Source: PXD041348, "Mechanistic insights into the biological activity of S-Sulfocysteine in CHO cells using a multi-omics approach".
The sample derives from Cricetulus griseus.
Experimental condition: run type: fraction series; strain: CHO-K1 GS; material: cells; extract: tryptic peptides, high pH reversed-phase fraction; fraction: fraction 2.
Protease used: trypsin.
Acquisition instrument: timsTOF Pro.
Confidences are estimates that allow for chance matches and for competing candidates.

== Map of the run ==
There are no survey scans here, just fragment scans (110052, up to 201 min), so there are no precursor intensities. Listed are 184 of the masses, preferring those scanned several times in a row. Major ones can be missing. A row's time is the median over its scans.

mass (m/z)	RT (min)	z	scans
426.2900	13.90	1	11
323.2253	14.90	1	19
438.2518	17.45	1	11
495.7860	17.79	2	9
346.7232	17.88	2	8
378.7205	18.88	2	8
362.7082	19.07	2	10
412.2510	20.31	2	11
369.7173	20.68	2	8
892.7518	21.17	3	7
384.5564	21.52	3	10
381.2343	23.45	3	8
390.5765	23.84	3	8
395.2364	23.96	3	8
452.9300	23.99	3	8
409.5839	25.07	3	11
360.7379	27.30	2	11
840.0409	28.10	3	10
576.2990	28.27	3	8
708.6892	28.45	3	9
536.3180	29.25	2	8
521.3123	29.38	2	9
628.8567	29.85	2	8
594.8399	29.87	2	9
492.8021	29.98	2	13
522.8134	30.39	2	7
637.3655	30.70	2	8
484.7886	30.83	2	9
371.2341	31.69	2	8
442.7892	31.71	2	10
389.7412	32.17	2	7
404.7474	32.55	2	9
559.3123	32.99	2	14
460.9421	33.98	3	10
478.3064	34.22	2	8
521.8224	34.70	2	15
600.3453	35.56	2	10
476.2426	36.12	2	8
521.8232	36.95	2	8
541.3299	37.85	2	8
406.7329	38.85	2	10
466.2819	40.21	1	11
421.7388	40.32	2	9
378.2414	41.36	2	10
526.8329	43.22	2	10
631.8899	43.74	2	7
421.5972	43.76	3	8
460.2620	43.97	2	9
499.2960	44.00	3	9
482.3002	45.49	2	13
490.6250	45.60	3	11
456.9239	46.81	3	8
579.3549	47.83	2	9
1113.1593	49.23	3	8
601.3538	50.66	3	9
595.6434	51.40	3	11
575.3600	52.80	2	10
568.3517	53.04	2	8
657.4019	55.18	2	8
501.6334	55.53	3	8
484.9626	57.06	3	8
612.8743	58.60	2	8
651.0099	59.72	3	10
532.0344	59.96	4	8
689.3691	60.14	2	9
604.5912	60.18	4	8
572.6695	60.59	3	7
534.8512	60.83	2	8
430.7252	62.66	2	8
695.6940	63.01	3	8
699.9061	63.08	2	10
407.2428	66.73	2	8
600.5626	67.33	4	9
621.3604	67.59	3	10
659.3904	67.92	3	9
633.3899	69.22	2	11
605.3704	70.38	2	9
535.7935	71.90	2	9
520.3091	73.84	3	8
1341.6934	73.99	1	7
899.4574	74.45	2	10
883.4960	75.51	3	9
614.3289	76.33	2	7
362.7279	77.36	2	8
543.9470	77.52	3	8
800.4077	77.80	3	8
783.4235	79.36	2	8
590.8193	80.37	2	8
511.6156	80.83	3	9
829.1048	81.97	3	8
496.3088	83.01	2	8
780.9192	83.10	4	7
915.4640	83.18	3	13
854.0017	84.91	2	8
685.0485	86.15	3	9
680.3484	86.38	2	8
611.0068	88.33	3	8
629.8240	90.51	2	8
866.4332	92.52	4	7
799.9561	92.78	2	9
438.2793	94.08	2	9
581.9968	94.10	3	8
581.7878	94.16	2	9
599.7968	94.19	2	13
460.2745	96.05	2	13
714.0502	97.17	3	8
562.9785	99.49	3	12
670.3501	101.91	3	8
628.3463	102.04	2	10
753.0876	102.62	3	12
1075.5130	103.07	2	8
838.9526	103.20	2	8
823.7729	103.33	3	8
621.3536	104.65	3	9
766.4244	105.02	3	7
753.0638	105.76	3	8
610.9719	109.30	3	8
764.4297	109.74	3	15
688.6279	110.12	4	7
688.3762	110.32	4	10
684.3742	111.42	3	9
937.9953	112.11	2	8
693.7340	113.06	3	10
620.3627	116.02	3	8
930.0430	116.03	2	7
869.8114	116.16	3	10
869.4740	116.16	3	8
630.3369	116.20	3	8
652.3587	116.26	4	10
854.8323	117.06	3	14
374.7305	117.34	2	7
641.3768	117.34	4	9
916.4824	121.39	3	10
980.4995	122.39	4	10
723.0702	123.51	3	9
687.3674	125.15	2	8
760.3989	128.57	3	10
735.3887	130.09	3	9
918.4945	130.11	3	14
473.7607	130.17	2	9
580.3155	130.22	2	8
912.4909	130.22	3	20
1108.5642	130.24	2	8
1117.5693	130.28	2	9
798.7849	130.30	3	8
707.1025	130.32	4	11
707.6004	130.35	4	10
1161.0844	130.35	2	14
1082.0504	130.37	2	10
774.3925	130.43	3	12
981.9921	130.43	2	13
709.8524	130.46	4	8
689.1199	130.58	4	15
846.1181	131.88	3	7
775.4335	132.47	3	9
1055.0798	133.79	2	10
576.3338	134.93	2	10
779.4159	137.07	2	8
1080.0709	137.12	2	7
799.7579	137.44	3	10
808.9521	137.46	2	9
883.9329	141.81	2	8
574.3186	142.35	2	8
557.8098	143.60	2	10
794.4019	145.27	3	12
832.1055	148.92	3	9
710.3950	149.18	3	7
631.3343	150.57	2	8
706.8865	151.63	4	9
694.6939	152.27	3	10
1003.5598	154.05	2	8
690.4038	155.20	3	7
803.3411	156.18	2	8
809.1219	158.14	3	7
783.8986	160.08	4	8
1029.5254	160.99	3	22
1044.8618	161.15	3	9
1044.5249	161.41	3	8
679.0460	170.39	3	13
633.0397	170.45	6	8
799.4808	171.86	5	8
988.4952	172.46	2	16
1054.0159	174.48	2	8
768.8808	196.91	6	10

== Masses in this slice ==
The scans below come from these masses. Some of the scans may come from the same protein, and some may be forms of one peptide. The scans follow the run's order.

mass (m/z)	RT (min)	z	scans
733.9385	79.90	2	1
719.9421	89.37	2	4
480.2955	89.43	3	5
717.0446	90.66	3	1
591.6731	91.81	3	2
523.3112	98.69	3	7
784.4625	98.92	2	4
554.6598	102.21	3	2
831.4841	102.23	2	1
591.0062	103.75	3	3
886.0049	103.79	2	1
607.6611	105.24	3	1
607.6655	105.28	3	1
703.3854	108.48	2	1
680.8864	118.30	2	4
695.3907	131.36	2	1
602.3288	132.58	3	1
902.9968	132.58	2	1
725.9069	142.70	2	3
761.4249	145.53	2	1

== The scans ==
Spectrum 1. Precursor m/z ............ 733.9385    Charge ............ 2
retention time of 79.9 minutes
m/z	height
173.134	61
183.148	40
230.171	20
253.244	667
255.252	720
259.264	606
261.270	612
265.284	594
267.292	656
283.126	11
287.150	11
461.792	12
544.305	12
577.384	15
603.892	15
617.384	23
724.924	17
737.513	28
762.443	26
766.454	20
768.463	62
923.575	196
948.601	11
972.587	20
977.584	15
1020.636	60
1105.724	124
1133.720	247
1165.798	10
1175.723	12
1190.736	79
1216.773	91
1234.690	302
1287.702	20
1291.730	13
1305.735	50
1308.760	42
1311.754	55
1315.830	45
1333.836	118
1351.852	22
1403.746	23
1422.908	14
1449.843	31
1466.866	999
Explained peaks:
y5: 544.305
prec-H2O++: 724.924
b1: 737.513
b3: 923.575
b4: 1020.636
a5: 1105.724
b5: 1133.720
b6-H2O: 1216.773
b7-H2O: 1315.830
b7: 1333.836
prec: 1466.866
Possible sequences:
1) (+304.21)-K(+304.21)GEPITVD: 70%

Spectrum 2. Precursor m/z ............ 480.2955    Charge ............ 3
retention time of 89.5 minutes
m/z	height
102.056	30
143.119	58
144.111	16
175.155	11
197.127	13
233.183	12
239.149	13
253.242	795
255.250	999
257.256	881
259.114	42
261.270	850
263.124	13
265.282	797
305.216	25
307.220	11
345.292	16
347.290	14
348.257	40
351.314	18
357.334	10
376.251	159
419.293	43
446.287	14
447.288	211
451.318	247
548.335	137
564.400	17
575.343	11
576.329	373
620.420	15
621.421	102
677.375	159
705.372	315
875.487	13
Explained peaks:
imm. E: 102.056
intact tag: 305.216
a1: 348.257
b1: 376.251
a2: 419.293
b2: 447.288
y1: 451.318
a3: 548.335
y2: 564.400
b3: 576.329
y3: 621.421
a4: 677.375
b4: 705.372
b6: 875.487
Possible sequences:
1) (+304.21)-AAEEIGIK(+304.21): 99%

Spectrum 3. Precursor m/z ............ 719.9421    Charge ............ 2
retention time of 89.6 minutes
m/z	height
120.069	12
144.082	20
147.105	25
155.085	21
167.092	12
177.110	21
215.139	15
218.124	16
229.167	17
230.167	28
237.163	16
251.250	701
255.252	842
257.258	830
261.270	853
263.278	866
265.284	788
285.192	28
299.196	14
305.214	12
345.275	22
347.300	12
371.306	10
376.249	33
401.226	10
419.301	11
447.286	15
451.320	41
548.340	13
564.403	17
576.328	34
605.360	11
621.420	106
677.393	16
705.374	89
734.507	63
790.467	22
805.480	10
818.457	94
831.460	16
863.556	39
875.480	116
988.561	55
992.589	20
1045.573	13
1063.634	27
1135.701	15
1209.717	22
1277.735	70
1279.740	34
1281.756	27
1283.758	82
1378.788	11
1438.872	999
The same neutral mass as scan 2, at another charge and at about the same time. Recurring here: scan 2's b1, b2, b3, b4, b6, y1, y2 and y3.
Explained peaks:
intact tag: 305.214
b1: 376.249
a2: 419.301
b2: 447.286
y1: 451.320
a3: 548.340
y2: 564.403
b3: 576.328
y3: 621.420
b4: 705.374
y4: 734.507
a5: 790.467
b5: 818.457
y5: 863.556
b6: 875.480
b7: 988.561
y6: 992.589
y7: 1063.634
prec: 1438.872
Possible sequences:
1) (+304.21)-AAEEIGIK(+304.21): 90%

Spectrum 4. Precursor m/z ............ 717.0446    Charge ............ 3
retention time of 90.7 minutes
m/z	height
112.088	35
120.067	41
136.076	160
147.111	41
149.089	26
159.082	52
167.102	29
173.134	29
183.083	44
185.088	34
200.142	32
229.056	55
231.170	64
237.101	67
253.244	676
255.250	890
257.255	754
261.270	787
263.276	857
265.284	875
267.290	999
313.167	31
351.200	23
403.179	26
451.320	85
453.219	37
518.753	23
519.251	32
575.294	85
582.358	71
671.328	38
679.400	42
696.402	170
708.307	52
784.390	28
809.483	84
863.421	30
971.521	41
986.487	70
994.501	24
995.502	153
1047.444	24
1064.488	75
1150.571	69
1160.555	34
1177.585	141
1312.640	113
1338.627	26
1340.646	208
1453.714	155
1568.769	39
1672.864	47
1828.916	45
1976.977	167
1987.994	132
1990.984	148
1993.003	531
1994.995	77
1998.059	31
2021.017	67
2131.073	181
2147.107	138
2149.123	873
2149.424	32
Explained peaks:
imm. R-NH3: 112.088
imm. Y: 136.076
y1: 451.320
y2: 582.358
y3: 696.402
b11++: 784.390
y4: 809.483
b5: 863.421
b7: 1064.488
b8-NH3: 1160.555
b8: 1177.585
a9: 1312.640
b9: 1340.646
b10: 1453.714
y11: 1672.864
prec: 2149.123
Possible sequences:
1) (+304.21)-GDRDDSNLYINMK(+304.21): 90%

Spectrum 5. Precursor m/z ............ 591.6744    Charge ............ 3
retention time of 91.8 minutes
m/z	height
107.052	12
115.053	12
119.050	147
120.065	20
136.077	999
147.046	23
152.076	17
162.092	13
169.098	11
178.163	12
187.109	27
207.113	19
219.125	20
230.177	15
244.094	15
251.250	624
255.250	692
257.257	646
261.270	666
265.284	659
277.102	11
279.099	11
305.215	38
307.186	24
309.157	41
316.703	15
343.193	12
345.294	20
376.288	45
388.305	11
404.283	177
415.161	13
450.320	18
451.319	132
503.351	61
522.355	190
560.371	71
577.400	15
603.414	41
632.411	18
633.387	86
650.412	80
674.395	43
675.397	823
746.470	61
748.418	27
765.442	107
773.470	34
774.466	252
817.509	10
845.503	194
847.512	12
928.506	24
Explained peaks:
imm. Y: 136.077
internal DQ: 244.094
internal YD: 279.099
intact tag: 305.215
a1: 376.288
b1: 404.283
y1: 451.319
b2: 503.351
y2: 522.355
b3: 560.371
y3-NH3: 633.387
y3: 650.412
b4: 675.397
a5: 746.470
y4-NH3: 748.418
y4: 765.442
b5: 774.466
a6: 817.509
b6: 845.503
y5: 928.506
Possible sequences:
1) (+304.21)-VVGDVAYDQAK(+304.21): 99%

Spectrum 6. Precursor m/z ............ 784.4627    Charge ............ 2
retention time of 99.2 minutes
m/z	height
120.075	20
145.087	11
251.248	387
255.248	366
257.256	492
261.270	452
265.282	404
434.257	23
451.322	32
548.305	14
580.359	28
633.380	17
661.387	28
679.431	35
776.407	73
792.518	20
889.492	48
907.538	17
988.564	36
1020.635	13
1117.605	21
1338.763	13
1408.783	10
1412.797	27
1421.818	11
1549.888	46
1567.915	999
Explained peaks:
b1: 434.257
y1: 451.322
b2: 548.305
y2: 580.359
a3: 633.380
b3: 661.387
y3: 679.431
b4: 776.407
y4: 792.518
b5: 889.492
y5: 907.538
b6: 988.564
y6: 1020.635
b7: 1117.605
prec: 1567.915
Possible sequences:
1) (+304.21)-ENLDLVEK(+304.21): 90%

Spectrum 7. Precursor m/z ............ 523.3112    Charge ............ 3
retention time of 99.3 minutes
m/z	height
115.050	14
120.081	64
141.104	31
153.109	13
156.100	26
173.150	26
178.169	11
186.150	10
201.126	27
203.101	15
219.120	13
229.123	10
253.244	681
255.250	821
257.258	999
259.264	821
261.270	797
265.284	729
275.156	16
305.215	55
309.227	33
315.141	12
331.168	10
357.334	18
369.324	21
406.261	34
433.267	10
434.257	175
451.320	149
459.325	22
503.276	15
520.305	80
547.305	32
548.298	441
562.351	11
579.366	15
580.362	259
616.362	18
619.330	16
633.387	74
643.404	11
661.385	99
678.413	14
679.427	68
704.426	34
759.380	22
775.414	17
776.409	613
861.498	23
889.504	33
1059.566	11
The same neutral mass as scan 6, at another charge and at about the same time. Shared peaks include scan 6's b1, b2, b3, b4, b5, y1, y2 and y3.
Explained peaks:
intact tag: 305.215
a1: 406.261
b1: 434.257
y1: 451.320
a2: 520.305
b2: 548.298
y2-H2O: 562.351
y2: 580.362
a3: 633.387
b3: 661.385
y3: 679.427
b4-NH3: 759.380
b4: 776.409
a5: 861.498
b5: 889.504
Possible sequences:
1) (+304.21)-ENLDLVEK(+304.21): 99%

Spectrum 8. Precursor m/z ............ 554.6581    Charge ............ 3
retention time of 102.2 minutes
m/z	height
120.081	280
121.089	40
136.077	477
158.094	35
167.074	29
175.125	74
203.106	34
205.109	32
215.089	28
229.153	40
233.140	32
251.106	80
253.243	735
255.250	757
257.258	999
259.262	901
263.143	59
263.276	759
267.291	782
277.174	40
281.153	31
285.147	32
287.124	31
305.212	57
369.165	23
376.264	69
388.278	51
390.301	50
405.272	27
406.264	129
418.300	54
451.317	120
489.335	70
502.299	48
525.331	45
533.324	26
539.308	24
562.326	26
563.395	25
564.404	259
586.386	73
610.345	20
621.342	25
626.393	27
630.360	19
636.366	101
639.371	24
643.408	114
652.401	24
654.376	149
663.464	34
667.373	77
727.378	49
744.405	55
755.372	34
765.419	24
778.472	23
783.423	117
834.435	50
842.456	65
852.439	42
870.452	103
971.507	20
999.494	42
Explained peaks:
imm. F: 120.081
intact tag: 305.212
b1: 406.264
y1: 451.317
a2: 525.331
y2: 564.404
a3: 626.393
b3-H2O: 636.366
b3: 654.376
y3: 663.464
b4-H2O: 765.419
b4: 783.423
a5: 842.456
b5-H2O: 852.439
b5: 870.452
b6: 999.494
Possible sequences:
1) (+304.21)-TFTESEVLK(+304.21): 99%

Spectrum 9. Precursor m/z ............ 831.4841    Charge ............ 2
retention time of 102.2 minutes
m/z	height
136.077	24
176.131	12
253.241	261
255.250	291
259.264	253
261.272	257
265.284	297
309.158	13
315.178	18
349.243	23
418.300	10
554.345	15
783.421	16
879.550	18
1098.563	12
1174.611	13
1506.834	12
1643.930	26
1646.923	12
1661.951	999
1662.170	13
Explained peaks:
b4: 783.421
y5: 879.550
b7: 1098.563
prec: 1661.951
Possible sequences:
1) (+304.21)-TFTESEVLK(+304.21): 90%

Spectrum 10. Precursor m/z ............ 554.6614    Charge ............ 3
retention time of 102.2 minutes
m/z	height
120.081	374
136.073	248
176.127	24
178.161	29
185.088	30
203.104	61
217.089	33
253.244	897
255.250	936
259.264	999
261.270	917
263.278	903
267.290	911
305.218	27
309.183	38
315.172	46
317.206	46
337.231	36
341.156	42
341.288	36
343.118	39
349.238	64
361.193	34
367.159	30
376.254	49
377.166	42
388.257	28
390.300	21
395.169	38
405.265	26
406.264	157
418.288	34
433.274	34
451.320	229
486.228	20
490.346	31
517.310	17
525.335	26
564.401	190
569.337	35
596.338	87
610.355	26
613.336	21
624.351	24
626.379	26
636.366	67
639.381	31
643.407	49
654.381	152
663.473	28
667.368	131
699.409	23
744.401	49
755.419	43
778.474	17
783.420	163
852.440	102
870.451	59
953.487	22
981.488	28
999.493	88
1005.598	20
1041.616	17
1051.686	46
Same precursor as scan 8 and at about the same time. Shared peaks include scan 8's b1, b3, b4, b5, b6, y1, y2 and y3.
Explained peaks:
imm. F: 120.081
b1: 406.264
y1: 451.320
a2: 525.335
y2: 564.401
a3: 626.379
b3-H2O: 636.366
b3: 654.381
y3: 663.473
b4: 783.420
b5-H2O: 852.440
b5: 870.451
b6-H2O: 981.488
b6: 999.493
Possible sequences:
1) (+304.21)-TFTESEVLK(+304.21): 99%

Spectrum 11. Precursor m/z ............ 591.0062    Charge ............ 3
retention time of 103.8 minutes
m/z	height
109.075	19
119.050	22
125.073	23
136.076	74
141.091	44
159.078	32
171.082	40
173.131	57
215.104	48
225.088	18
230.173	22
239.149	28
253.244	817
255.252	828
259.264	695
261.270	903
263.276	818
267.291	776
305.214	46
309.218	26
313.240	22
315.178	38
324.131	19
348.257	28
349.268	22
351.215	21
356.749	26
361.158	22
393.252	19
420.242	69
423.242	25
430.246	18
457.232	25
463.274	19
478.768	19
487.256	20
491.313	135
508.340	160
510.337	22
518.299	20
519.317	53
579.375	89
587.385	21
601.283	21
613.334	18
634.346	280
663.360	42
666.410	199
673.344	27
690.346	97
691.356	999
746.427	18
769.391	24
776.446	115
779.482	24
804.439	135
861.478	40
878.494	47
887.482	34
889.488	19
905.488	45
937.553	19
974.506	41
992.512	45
Explained peaks:
intact tag: 305.214
b1: 420.242
a2: 491.313
y2: 508.340
b2: 519.317
y3: 579.375
b3: 634.346
a4: 663.360
y4: 666.410
b4-H2O: 673.344
b4: 691.356
a5: 776.446
y5: 779.482
b5: 804.439
b6-H2O: 887.482
b6: 905.488
b7-H2O: 974.506
b7: 992.512
Possible sequences:
1) (+304.21)-DVDGLTSISAGK(+304.21): 99%

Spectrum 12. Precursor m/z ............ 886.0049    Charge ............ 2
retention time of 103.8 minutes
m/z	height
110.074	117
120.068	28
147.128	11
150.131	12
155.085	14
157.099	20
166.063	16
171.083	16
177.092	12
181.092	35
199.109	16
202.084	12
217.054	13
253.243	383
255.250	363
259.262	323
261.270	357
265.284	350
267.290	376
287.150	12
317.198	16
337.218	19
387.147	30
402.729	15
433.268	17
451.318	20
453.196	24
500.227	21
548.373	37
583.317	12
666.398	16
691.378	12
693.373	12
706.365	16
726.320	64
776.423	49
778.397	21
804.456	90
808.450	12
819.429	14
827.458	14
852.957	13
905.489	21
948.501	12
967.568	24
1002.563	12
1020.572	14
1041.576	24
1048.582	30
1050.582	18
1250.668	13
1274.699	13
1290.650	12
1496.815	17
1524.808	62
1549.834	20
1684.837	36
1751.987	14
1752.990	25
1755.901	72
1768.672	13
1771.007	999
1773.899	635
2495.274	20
Same neutral mass as scan 11, at another charge and at about the same time. Shared peaks include scan 11's b5, b6 and y4.
Explained peaks:
y1: 451.318
y4: 666.398
b5: 804.456
b6: 905.489
y7: 967.568
prec: 1771.007
Possible sequences:
1) (+304.21)-DVDGLTSISAGK(+304.21): 90%

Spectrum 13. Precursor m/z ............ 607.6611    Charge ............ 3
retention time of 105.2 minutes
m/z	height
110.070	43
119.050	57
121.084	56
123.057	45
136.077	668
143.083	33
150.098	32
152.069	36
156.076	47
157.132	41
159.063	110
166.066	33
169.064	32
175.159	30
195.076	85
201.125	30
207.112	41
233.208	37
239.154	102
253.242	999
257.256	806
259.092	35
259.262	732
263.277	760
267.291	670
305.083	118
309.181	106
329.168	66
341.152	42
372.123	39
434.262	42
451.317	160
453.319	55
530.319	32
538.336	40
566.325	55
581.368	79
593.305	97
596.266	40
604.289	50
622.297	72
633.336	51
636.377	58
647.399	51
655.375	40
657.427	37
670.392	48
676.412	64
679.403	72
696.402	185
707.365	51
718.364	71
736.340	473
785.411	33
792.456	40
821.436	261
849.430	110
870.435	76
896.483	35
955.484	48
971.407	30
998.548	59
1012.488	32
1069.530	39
Against scan 4, the neutral mass is about 328.15 Da lighter. The peaks in common include that scan's y1 and y3. Shifted by that mass: scan 4's b7 to 736.340 (b4 here), b8 to 849.430 (b5 here), b9 to 1012.488 (b6 here).
Explained peaks:
imm. Y: 136.077
y1: 451.317
b3-H2O: 604.289
b3: 622.297
y3: 696.402
b4: 736.340
y4-NH3: 792.456
b5: 849.430
b6: 1012.488
Possible sequences:
1) (+304.21)-DDSNLYINMK(+304.21): 99%

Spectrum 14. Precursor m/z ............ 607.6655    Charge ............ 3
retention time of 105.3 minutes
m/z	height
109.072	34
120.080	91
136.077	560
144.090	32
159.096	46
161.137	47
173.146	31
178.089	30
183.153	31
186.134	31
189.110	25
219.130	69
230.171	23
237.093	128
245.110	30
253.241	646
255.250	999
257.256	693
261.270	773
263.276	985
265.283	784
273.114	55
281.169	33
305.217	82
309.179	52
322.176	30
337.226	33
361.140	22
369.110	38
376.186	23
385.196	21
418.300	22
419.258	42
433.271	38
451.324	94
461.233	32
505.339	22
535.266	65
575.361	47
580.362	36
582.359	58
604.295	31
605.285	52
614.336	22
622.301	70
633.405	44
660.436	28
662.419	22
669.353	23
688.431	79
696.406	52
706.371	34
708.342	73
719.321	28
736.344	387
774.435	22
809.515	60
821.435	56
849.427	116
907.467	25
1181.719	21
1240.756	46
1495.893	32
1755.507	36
The same precursor as scan 13 and at about the same time. The peaks in common include scan 13's b3, b4, b5, y1 and y3.
Explained peaks:
imm. Y: 136.077
intact tag: 305.217
y1: 451.324
b2: 535.266
y2: 582.359
b3-H2O: 604.295
b3: 622.301
y3: 696.406
b4-NH3: 719.321
b4: 736.344
a5: 821.435
b5: 849.427
Possible sequences:
1) (+304.21)-DDSNLYINMK(+304.21): 99%

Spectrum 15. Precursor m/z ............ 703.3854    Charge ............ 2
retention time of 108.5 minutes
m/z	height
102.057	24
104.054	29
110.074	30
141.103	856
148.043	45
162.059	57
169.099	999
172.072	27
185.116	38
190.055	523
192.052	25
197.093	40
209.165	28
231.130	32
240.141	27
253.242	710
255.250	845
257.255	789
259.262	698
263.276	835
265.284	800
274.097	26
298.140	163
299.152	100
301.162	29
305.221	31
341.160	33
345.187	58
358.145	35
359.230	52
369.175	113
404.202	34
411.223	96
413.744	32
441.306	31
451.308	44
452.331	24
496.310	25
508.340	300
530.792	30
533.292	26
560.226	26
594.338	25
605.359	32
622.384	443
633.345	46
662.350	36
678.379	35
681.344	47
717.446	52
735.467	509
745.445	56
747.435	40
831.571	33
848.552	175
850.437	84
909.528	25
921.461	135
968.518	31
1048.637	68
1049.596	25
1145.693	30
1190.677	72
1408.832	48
Explained peaks:
imm. M: 104.054
a1: 162.059
b1: 190.055
b2-CH4SO: 197.093
internal PAE: 298.140
b3: 358.145
internal APAE: 369.175
internal PAEI: 411.223
y2: 508.340
y3-NH3: 605.359
y3: 622.384
y4: 735.467
y5: 848.552
y7: 1048.637
y8: 1145.693
Possible sequences:
1) (+42.01)-M(+15.99)APAEILNGK(+304.21): 99%

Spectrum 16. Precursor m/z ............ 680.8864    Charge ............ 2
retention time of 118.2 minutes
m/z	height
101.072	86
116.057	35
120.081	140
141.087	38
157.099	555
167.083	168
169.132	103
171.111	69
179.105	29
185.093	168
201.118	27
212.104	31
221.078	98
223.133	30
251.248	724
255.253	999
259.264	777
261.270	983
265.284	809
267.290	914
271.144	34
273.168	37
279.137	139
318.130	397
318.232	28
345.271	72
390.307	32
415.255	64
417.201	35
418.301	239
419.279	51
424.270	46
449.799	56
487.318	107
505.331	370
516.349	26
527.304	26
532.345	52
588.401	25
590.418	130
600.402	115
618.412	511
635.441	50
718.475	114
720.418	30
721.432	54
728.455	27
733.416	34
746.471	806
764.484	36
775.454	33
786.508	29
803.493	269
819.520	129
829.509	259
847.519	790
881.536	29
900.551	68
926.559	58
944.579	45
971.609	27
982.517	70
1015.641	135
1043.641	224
Explained peaks:
imm. Q: 101.072
y2: 221.078
y3: 318.130
a1: 390.307
y4: 417.201
b1: 418.301
b2-H2O: 487.318
b2: 505.331
a3: 590.418
b3-H2O: 600.402
b3: 618.412
a4: 718.475
b4-H2O: 728.455
b4: 746.471
b5-H2O: 829.509
b5: 847.519
b6-H2O: 926.559
b6: 944.579
b7: 1043.641
Possible sequences:
1) (+304.21)-LSLQTPVPSD: 99%

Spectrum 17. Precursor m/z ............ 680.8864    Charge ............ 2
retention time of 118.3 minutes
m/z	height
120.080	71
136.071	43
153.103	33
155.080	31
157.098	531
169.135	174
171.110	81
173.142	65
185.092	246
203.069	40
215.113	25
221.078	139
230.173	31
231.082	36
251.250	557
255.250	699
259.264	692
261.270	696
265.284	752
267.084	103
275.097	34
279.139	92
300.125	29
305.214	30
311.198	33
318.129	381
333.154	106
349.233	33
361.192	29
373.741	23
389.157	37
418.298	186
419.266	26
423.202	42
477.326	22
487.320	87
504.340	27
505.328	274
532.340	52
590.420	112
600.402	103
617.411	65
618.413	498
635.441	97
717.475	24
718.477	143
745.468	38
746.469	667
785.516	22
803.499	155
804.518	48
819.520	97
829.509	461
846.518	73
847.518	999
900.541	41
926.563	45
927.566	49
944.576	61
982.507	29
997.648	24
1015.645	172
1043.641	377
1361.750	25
The same precursor as scan 16 and at about the same time. The peaks in common include scan 16's b2, b3, b4, b5, b6, b7, y2 and y3.
Explained peaks:
internal PS-CO: 157.098
internal PS: 185.092
y2-H2O: 203.069
y2: 221.078
intact tag: 305.214
y3: 318.129
b1: 418.298
b2-H2O: 487.320
b2: 505.328
a3: 590.420
b3-H2O: 600.402
b3: 618.413
a4: 718.477
b4: 746.469
a5: 819.520
b5-H2O: 829.509
b5: 847.518
b6-H2O: 926.563
b6-H2O M+1: 927.566
b6: 944.576
a7: 1015.645
b7: 1043.641
Possible sequences:
1) (+304.21)-LSLQTPVPSD: 99%

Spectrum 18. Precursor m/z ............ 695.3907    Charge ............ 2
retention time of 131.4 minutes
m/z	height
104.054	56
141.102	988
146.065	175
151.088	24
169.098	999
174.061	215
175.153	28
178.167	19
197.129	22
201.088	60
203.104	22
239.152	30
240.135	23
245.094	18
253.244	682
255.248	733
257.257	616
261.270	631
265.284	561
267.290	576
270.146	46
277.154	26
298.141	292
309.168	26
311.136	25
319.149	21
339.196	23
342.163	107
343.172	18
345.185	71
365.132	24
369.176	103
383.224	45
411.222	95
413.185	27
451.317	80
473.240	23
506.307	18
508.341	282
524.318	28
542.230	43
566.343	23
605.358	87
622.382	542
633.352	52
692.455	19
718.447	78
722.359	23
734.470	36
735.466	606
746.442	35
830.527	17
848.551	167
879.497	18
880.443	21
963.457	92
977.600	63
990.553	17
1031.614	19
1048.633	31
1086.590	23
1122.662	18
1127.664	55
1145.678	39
Against scan 15, the neutral mass is about 15.99 Da lighter. The peaks in common include scan 15's y2, y3, y4, y5, y7 and y8. Moved by the same mass: scan 15's b1 to 174.061.
Explained peaks:
imm. M: 104.054
a1: 146.065
b1: 174.061
internal APA: 240.135
b2: 245.094
internal PAE: 298.141
internal APAE: 369.176
internal PAEI: 411.222
b4: 413.185
y1: 451.317
y2: 508.341
b5: 542.230
y3-NH3: 605.358
y3: 622.382
y4-NH3: 718.447
y4: 735.466
y5: 848.551
y6: 977.600
y7-NH3: 1031.614
y7: 1048.633
y8-H2O: 1127.664
y8: 1145.678
Possible sequences:
1) (+42.01)-MAPAEILNGK(+304.21): 99%

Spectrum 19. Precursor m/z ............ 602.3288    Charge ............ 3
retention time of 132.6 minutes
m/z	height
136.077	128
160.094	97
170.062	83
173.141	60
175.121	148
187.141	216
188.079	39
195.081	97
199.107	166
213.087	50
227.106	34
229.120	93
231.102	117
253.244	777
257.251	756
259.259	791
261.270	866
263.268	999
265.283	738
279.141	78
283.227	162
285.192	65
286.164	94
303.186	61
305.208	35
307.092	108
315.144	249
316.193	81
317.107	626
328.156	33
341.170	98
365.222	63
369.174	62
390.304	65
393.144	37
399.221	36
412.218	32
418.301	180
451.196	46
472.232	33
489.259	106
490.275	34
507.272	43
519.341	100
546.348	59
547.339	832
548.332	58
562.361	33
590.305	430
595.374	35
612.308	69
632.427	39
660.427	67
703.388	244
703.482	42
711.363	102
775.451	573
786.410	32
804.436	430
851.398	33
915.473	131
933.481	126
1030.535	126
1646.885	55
Explained peaks:
y1: 175.121
a1: 390.304
b1: 418.301
y3-NH3: 472.232
y3: 489.259
a2: 519.341
b2: 547.339
y4: 590.305
a3: 632.427
b3: 660.427
y5: 703.388
b4: 775.451
y6: 804.436
y7-H2O: 915.473
y7: 933.481
y8: 1030.535
Possible sequences:
1) (+304.21)-LEIDPETITWQR: 99%

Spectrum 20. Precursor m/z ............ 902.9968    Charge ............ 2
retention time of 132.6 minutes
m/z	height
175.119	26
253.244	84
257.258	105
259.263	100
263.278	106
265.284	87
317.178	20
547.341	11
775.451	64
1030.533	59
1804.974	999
Same neutral mass as scan 19, at another charge and at about the same time. The peaks in common include scan 19's b2, b4, y1 and y8.
Explained peaks:
y1: 175.119
b2: 547.341
b4: 775.451
y8: 1030.533
prec: 1804.974
Possible sequences:
1) (+304.21)-LEIDPETITWQR: 90%

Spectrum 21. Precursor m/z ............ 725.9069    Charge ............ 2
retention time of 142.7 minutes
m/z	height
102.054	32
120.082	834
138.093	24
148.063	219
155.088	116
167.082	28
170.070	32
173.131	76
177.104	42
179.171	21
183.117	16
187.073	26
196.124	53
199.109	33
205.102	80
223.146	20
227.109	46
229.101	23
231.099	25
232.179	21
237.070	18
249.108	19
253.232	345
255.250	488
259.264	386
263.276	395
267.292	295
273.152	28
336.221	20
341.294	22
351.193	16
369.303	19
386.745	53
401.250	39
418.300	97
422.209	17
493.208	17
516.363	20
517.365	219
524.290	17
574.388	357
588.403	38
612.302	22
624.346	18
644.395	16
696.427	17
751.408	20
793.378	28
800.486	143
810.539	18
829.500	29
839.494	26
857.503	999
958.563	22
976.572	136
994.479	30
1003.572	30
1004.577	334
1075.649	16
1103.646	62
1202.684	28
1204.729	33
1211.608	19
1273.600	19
Explained peaks:
imm. E: 102.054
imm. F: 120.082
y1: 148.063
internal EG: 187.073
y2-H2O: 231.099
y2: 249.108
b1: 418.300
b2: 517.365
b3: 574.388
b5: 800.486
b6-H2O: 839.494
b6: 857.503
b7: 1004.577
a8: 1075.649
b8: 1103.646
Possible sequences:
1) (+304.21)-LVGPEGFVVTE: 99%

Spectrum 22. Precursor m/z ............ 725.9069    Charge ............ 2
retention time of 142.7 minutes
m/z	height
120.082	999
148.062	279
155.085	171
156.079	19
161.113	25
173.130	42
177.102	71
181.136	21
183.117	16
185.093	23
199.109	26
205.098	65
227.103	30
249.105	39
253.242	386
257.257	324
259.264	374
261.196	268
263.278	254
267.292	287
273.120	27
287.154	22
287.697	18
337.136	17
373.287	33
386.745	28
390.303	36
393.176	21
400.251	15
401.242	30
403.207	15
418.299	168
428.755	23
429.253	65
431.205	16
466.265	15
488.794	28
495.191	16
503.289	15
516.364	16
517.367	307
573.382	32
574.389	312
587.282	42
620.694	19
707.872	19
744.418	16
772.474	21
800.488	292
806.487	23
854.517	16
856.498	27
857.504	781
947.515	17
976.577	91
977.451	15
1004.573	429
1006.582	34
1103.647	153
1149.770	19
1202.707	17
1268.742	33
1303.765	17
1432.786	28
Same precursor as scan 21 and at about the same time. The peaks in common include that scan's b2, b3, b5, b6, b7, b8, y1 and y2.
Explained peaks:
imm. F: 120.082
y1: 148.062
internal GF-CO: 177.102
internal PE-CO: 199.109
internal GF: 205.098
internal PE: 227.103
y2: 249.105
a1: 390.303
b1: 418.299
b2: 517.367
b3: 574.389
b5: 800.488
b6: 857.504
a7: 976.577
b7: 1004.573
b8: 1103.647
b9: 1202.707
b10: 1303.765
Possible sequences:
1) (+304.21)-LVGPEGFVVTE: 99%

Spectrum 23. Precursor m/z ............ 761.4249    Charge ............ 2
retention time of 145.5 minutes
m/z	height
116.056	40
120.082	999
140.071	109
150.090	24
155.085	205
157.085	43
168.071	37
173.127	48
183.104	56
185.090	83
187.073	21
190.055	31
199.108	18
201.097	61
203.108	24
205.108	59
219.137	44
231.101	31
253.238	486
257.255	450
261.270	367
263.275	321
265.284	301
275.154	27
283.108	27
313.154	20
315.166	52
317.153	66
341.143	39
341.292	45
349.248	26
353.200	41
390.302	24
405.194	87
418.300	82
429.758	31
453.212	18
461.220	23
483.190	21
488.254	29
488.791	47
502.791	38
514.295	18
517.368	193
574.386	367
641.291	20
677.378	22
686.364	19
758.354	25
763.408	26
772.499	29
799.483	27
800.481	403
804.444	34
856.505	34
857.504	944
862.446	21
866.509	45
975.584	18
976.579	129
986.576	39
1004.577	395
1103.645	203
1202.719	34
Compared with scan 21, this peptide measures about 71.04 Da heavier. Shared peaks include scan 21's b1, b2, b3, b5, b6, b7 and b8.
Explained peaks:
imm. F: 120.082
internal EG: 187.073
a1: 390.302
b1: 418.300
b2: 517.368
b3: 574.386
b5: 800.481
b6: 857.504
a7: 976.579
b7-H2O: 986.576
b7: 1004.577
b8: 1103.645
b9: 1202.719
Possible sequences:
1) (+304.21)-LVGPEGFVVTEA: 99%

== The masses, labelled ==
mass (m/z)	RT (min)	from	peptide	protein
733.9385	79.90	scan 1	(+304.21)-K(+304.21)GEPITVD (uncertain)	C-1-tetrahydrofolate synthase, cytoplasmic (A0A061HZ51), if the peptide is right
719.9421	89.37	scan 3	(+304.21)-AAEEIGIK(+304.21)	C-1-tetrahydrofolate synthase, cytoplasmic (A0A061HZ51)
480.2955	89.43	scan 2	(+304.21)-AAEEIGIK(+304.21)	C-1-tetrahydrofolate synthase, cytoplasmic (A0A061HZ51)
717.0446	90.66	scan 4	(+304.21)-GDRDDSNLYINMK(+304.21)	C-1-tetrahydrofolate synthase, cytoplasmic (A0A061HZ51)
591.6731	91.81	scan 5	(+304.21)-VVGDVAYDQAK(+304.21)	C-1-tetrahydrofolate synthase, cytoplasmic (A0A061HZ51)
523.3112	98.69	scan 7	(+304.21)-ENLDLVEK(+304.21)	C-1-tetrahydrofolate synthase, cytoplasmic (A0A061HZ51)
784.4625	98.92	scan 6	(+304.21)-ENLDLVEK(+304.21)	C-1-tetrahydrofolate synthase, cytoplasmic (A0A061HZ51)
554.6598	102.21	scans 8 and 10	(+304.21)-TFTESEVLK(+304.21)	a variant or close relative of C-1-tetrahydrofolate synthase, cytoplasmic (A0A061HZ51)
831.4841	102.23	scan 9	(+304.21)-TFTESEVLK(+304.21)	a variant or close relative of C-1-tetrahydrofolate synthase, cytoplasmic (A0A061HZ51)
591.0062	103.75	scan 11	(+304.21)-DVDGLTSISAGK(+304.21)	C-1-tetrahydrofolate synthase, cytoplasmic (A0A061HZ51)
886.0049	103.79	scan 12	(+304.21)-DVDGLTSISAGK(+304.21)	C-1-tetrahydrofolate synthase, cytoplasmic (A0A061HZ51)
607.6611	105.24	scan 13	(+304.21)-DDSNLYINMK(+304.21)	C-1-tetrahydrofolate synthase, cytoplasmic (A0A061HZ51)
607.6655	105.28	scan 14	(+304.21)-DDSNLYINMK(+304.21)	C-1-tetrahydrofolate synthase, cytoplasmic (A0A061HZ51)
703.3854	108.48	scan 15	(+42.01)-M(+15.99)APAEILNGK(+304.21)	C-1-tetrahydrofolate synthase, cytoplasmic (A0A061HZ51)
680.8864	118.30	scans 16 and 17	(+304.21)-LSLQTPVPSD	C-1-tetrahydrofolate synthase, cytoplasmic (A0A061HZ51)
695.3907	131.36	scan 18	(+42.01)-MAPAEILNGK(+304.21)	C-1-tetrahydrofolate synthase, cytoplasmic (A0A061HZ51)
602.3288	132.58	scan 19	(+304.21)-LEIDPETITWQR	C-1-tetrahydrofolate synthase, cytoplasmic (A0A061HZ51)
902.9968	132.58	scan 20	(+304.21)-LEIDPETITWQR	C-1-tetrahydrofolate synthase, cytoplasmic (A0A061HZ51)
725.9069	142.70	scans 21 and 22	(+304.21)-LVGPEGFVVTE	C-1-tetrahydrofolate synthase, cytoplasmic (A0A061HZ51)
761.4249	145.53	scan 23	(+304.21)-LVGPEGFVVTEA	C-1-tetrahydrofolate synthase, cytoplasmic (A0A061HZ51)

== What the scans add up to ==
- Scans 2, 3, 4, 5, 6, 7, 8, 9, 10, 11, 12, 13, 14, 15, 16, 17, 18, 19, 20, 21, 22 and 23: 12 peptides of C-1-tetrahydrofolate synthase, cytoplasmic (H671_5g14786, A0A061HZ51) or of its close relatives. Scan 1 may belong here too.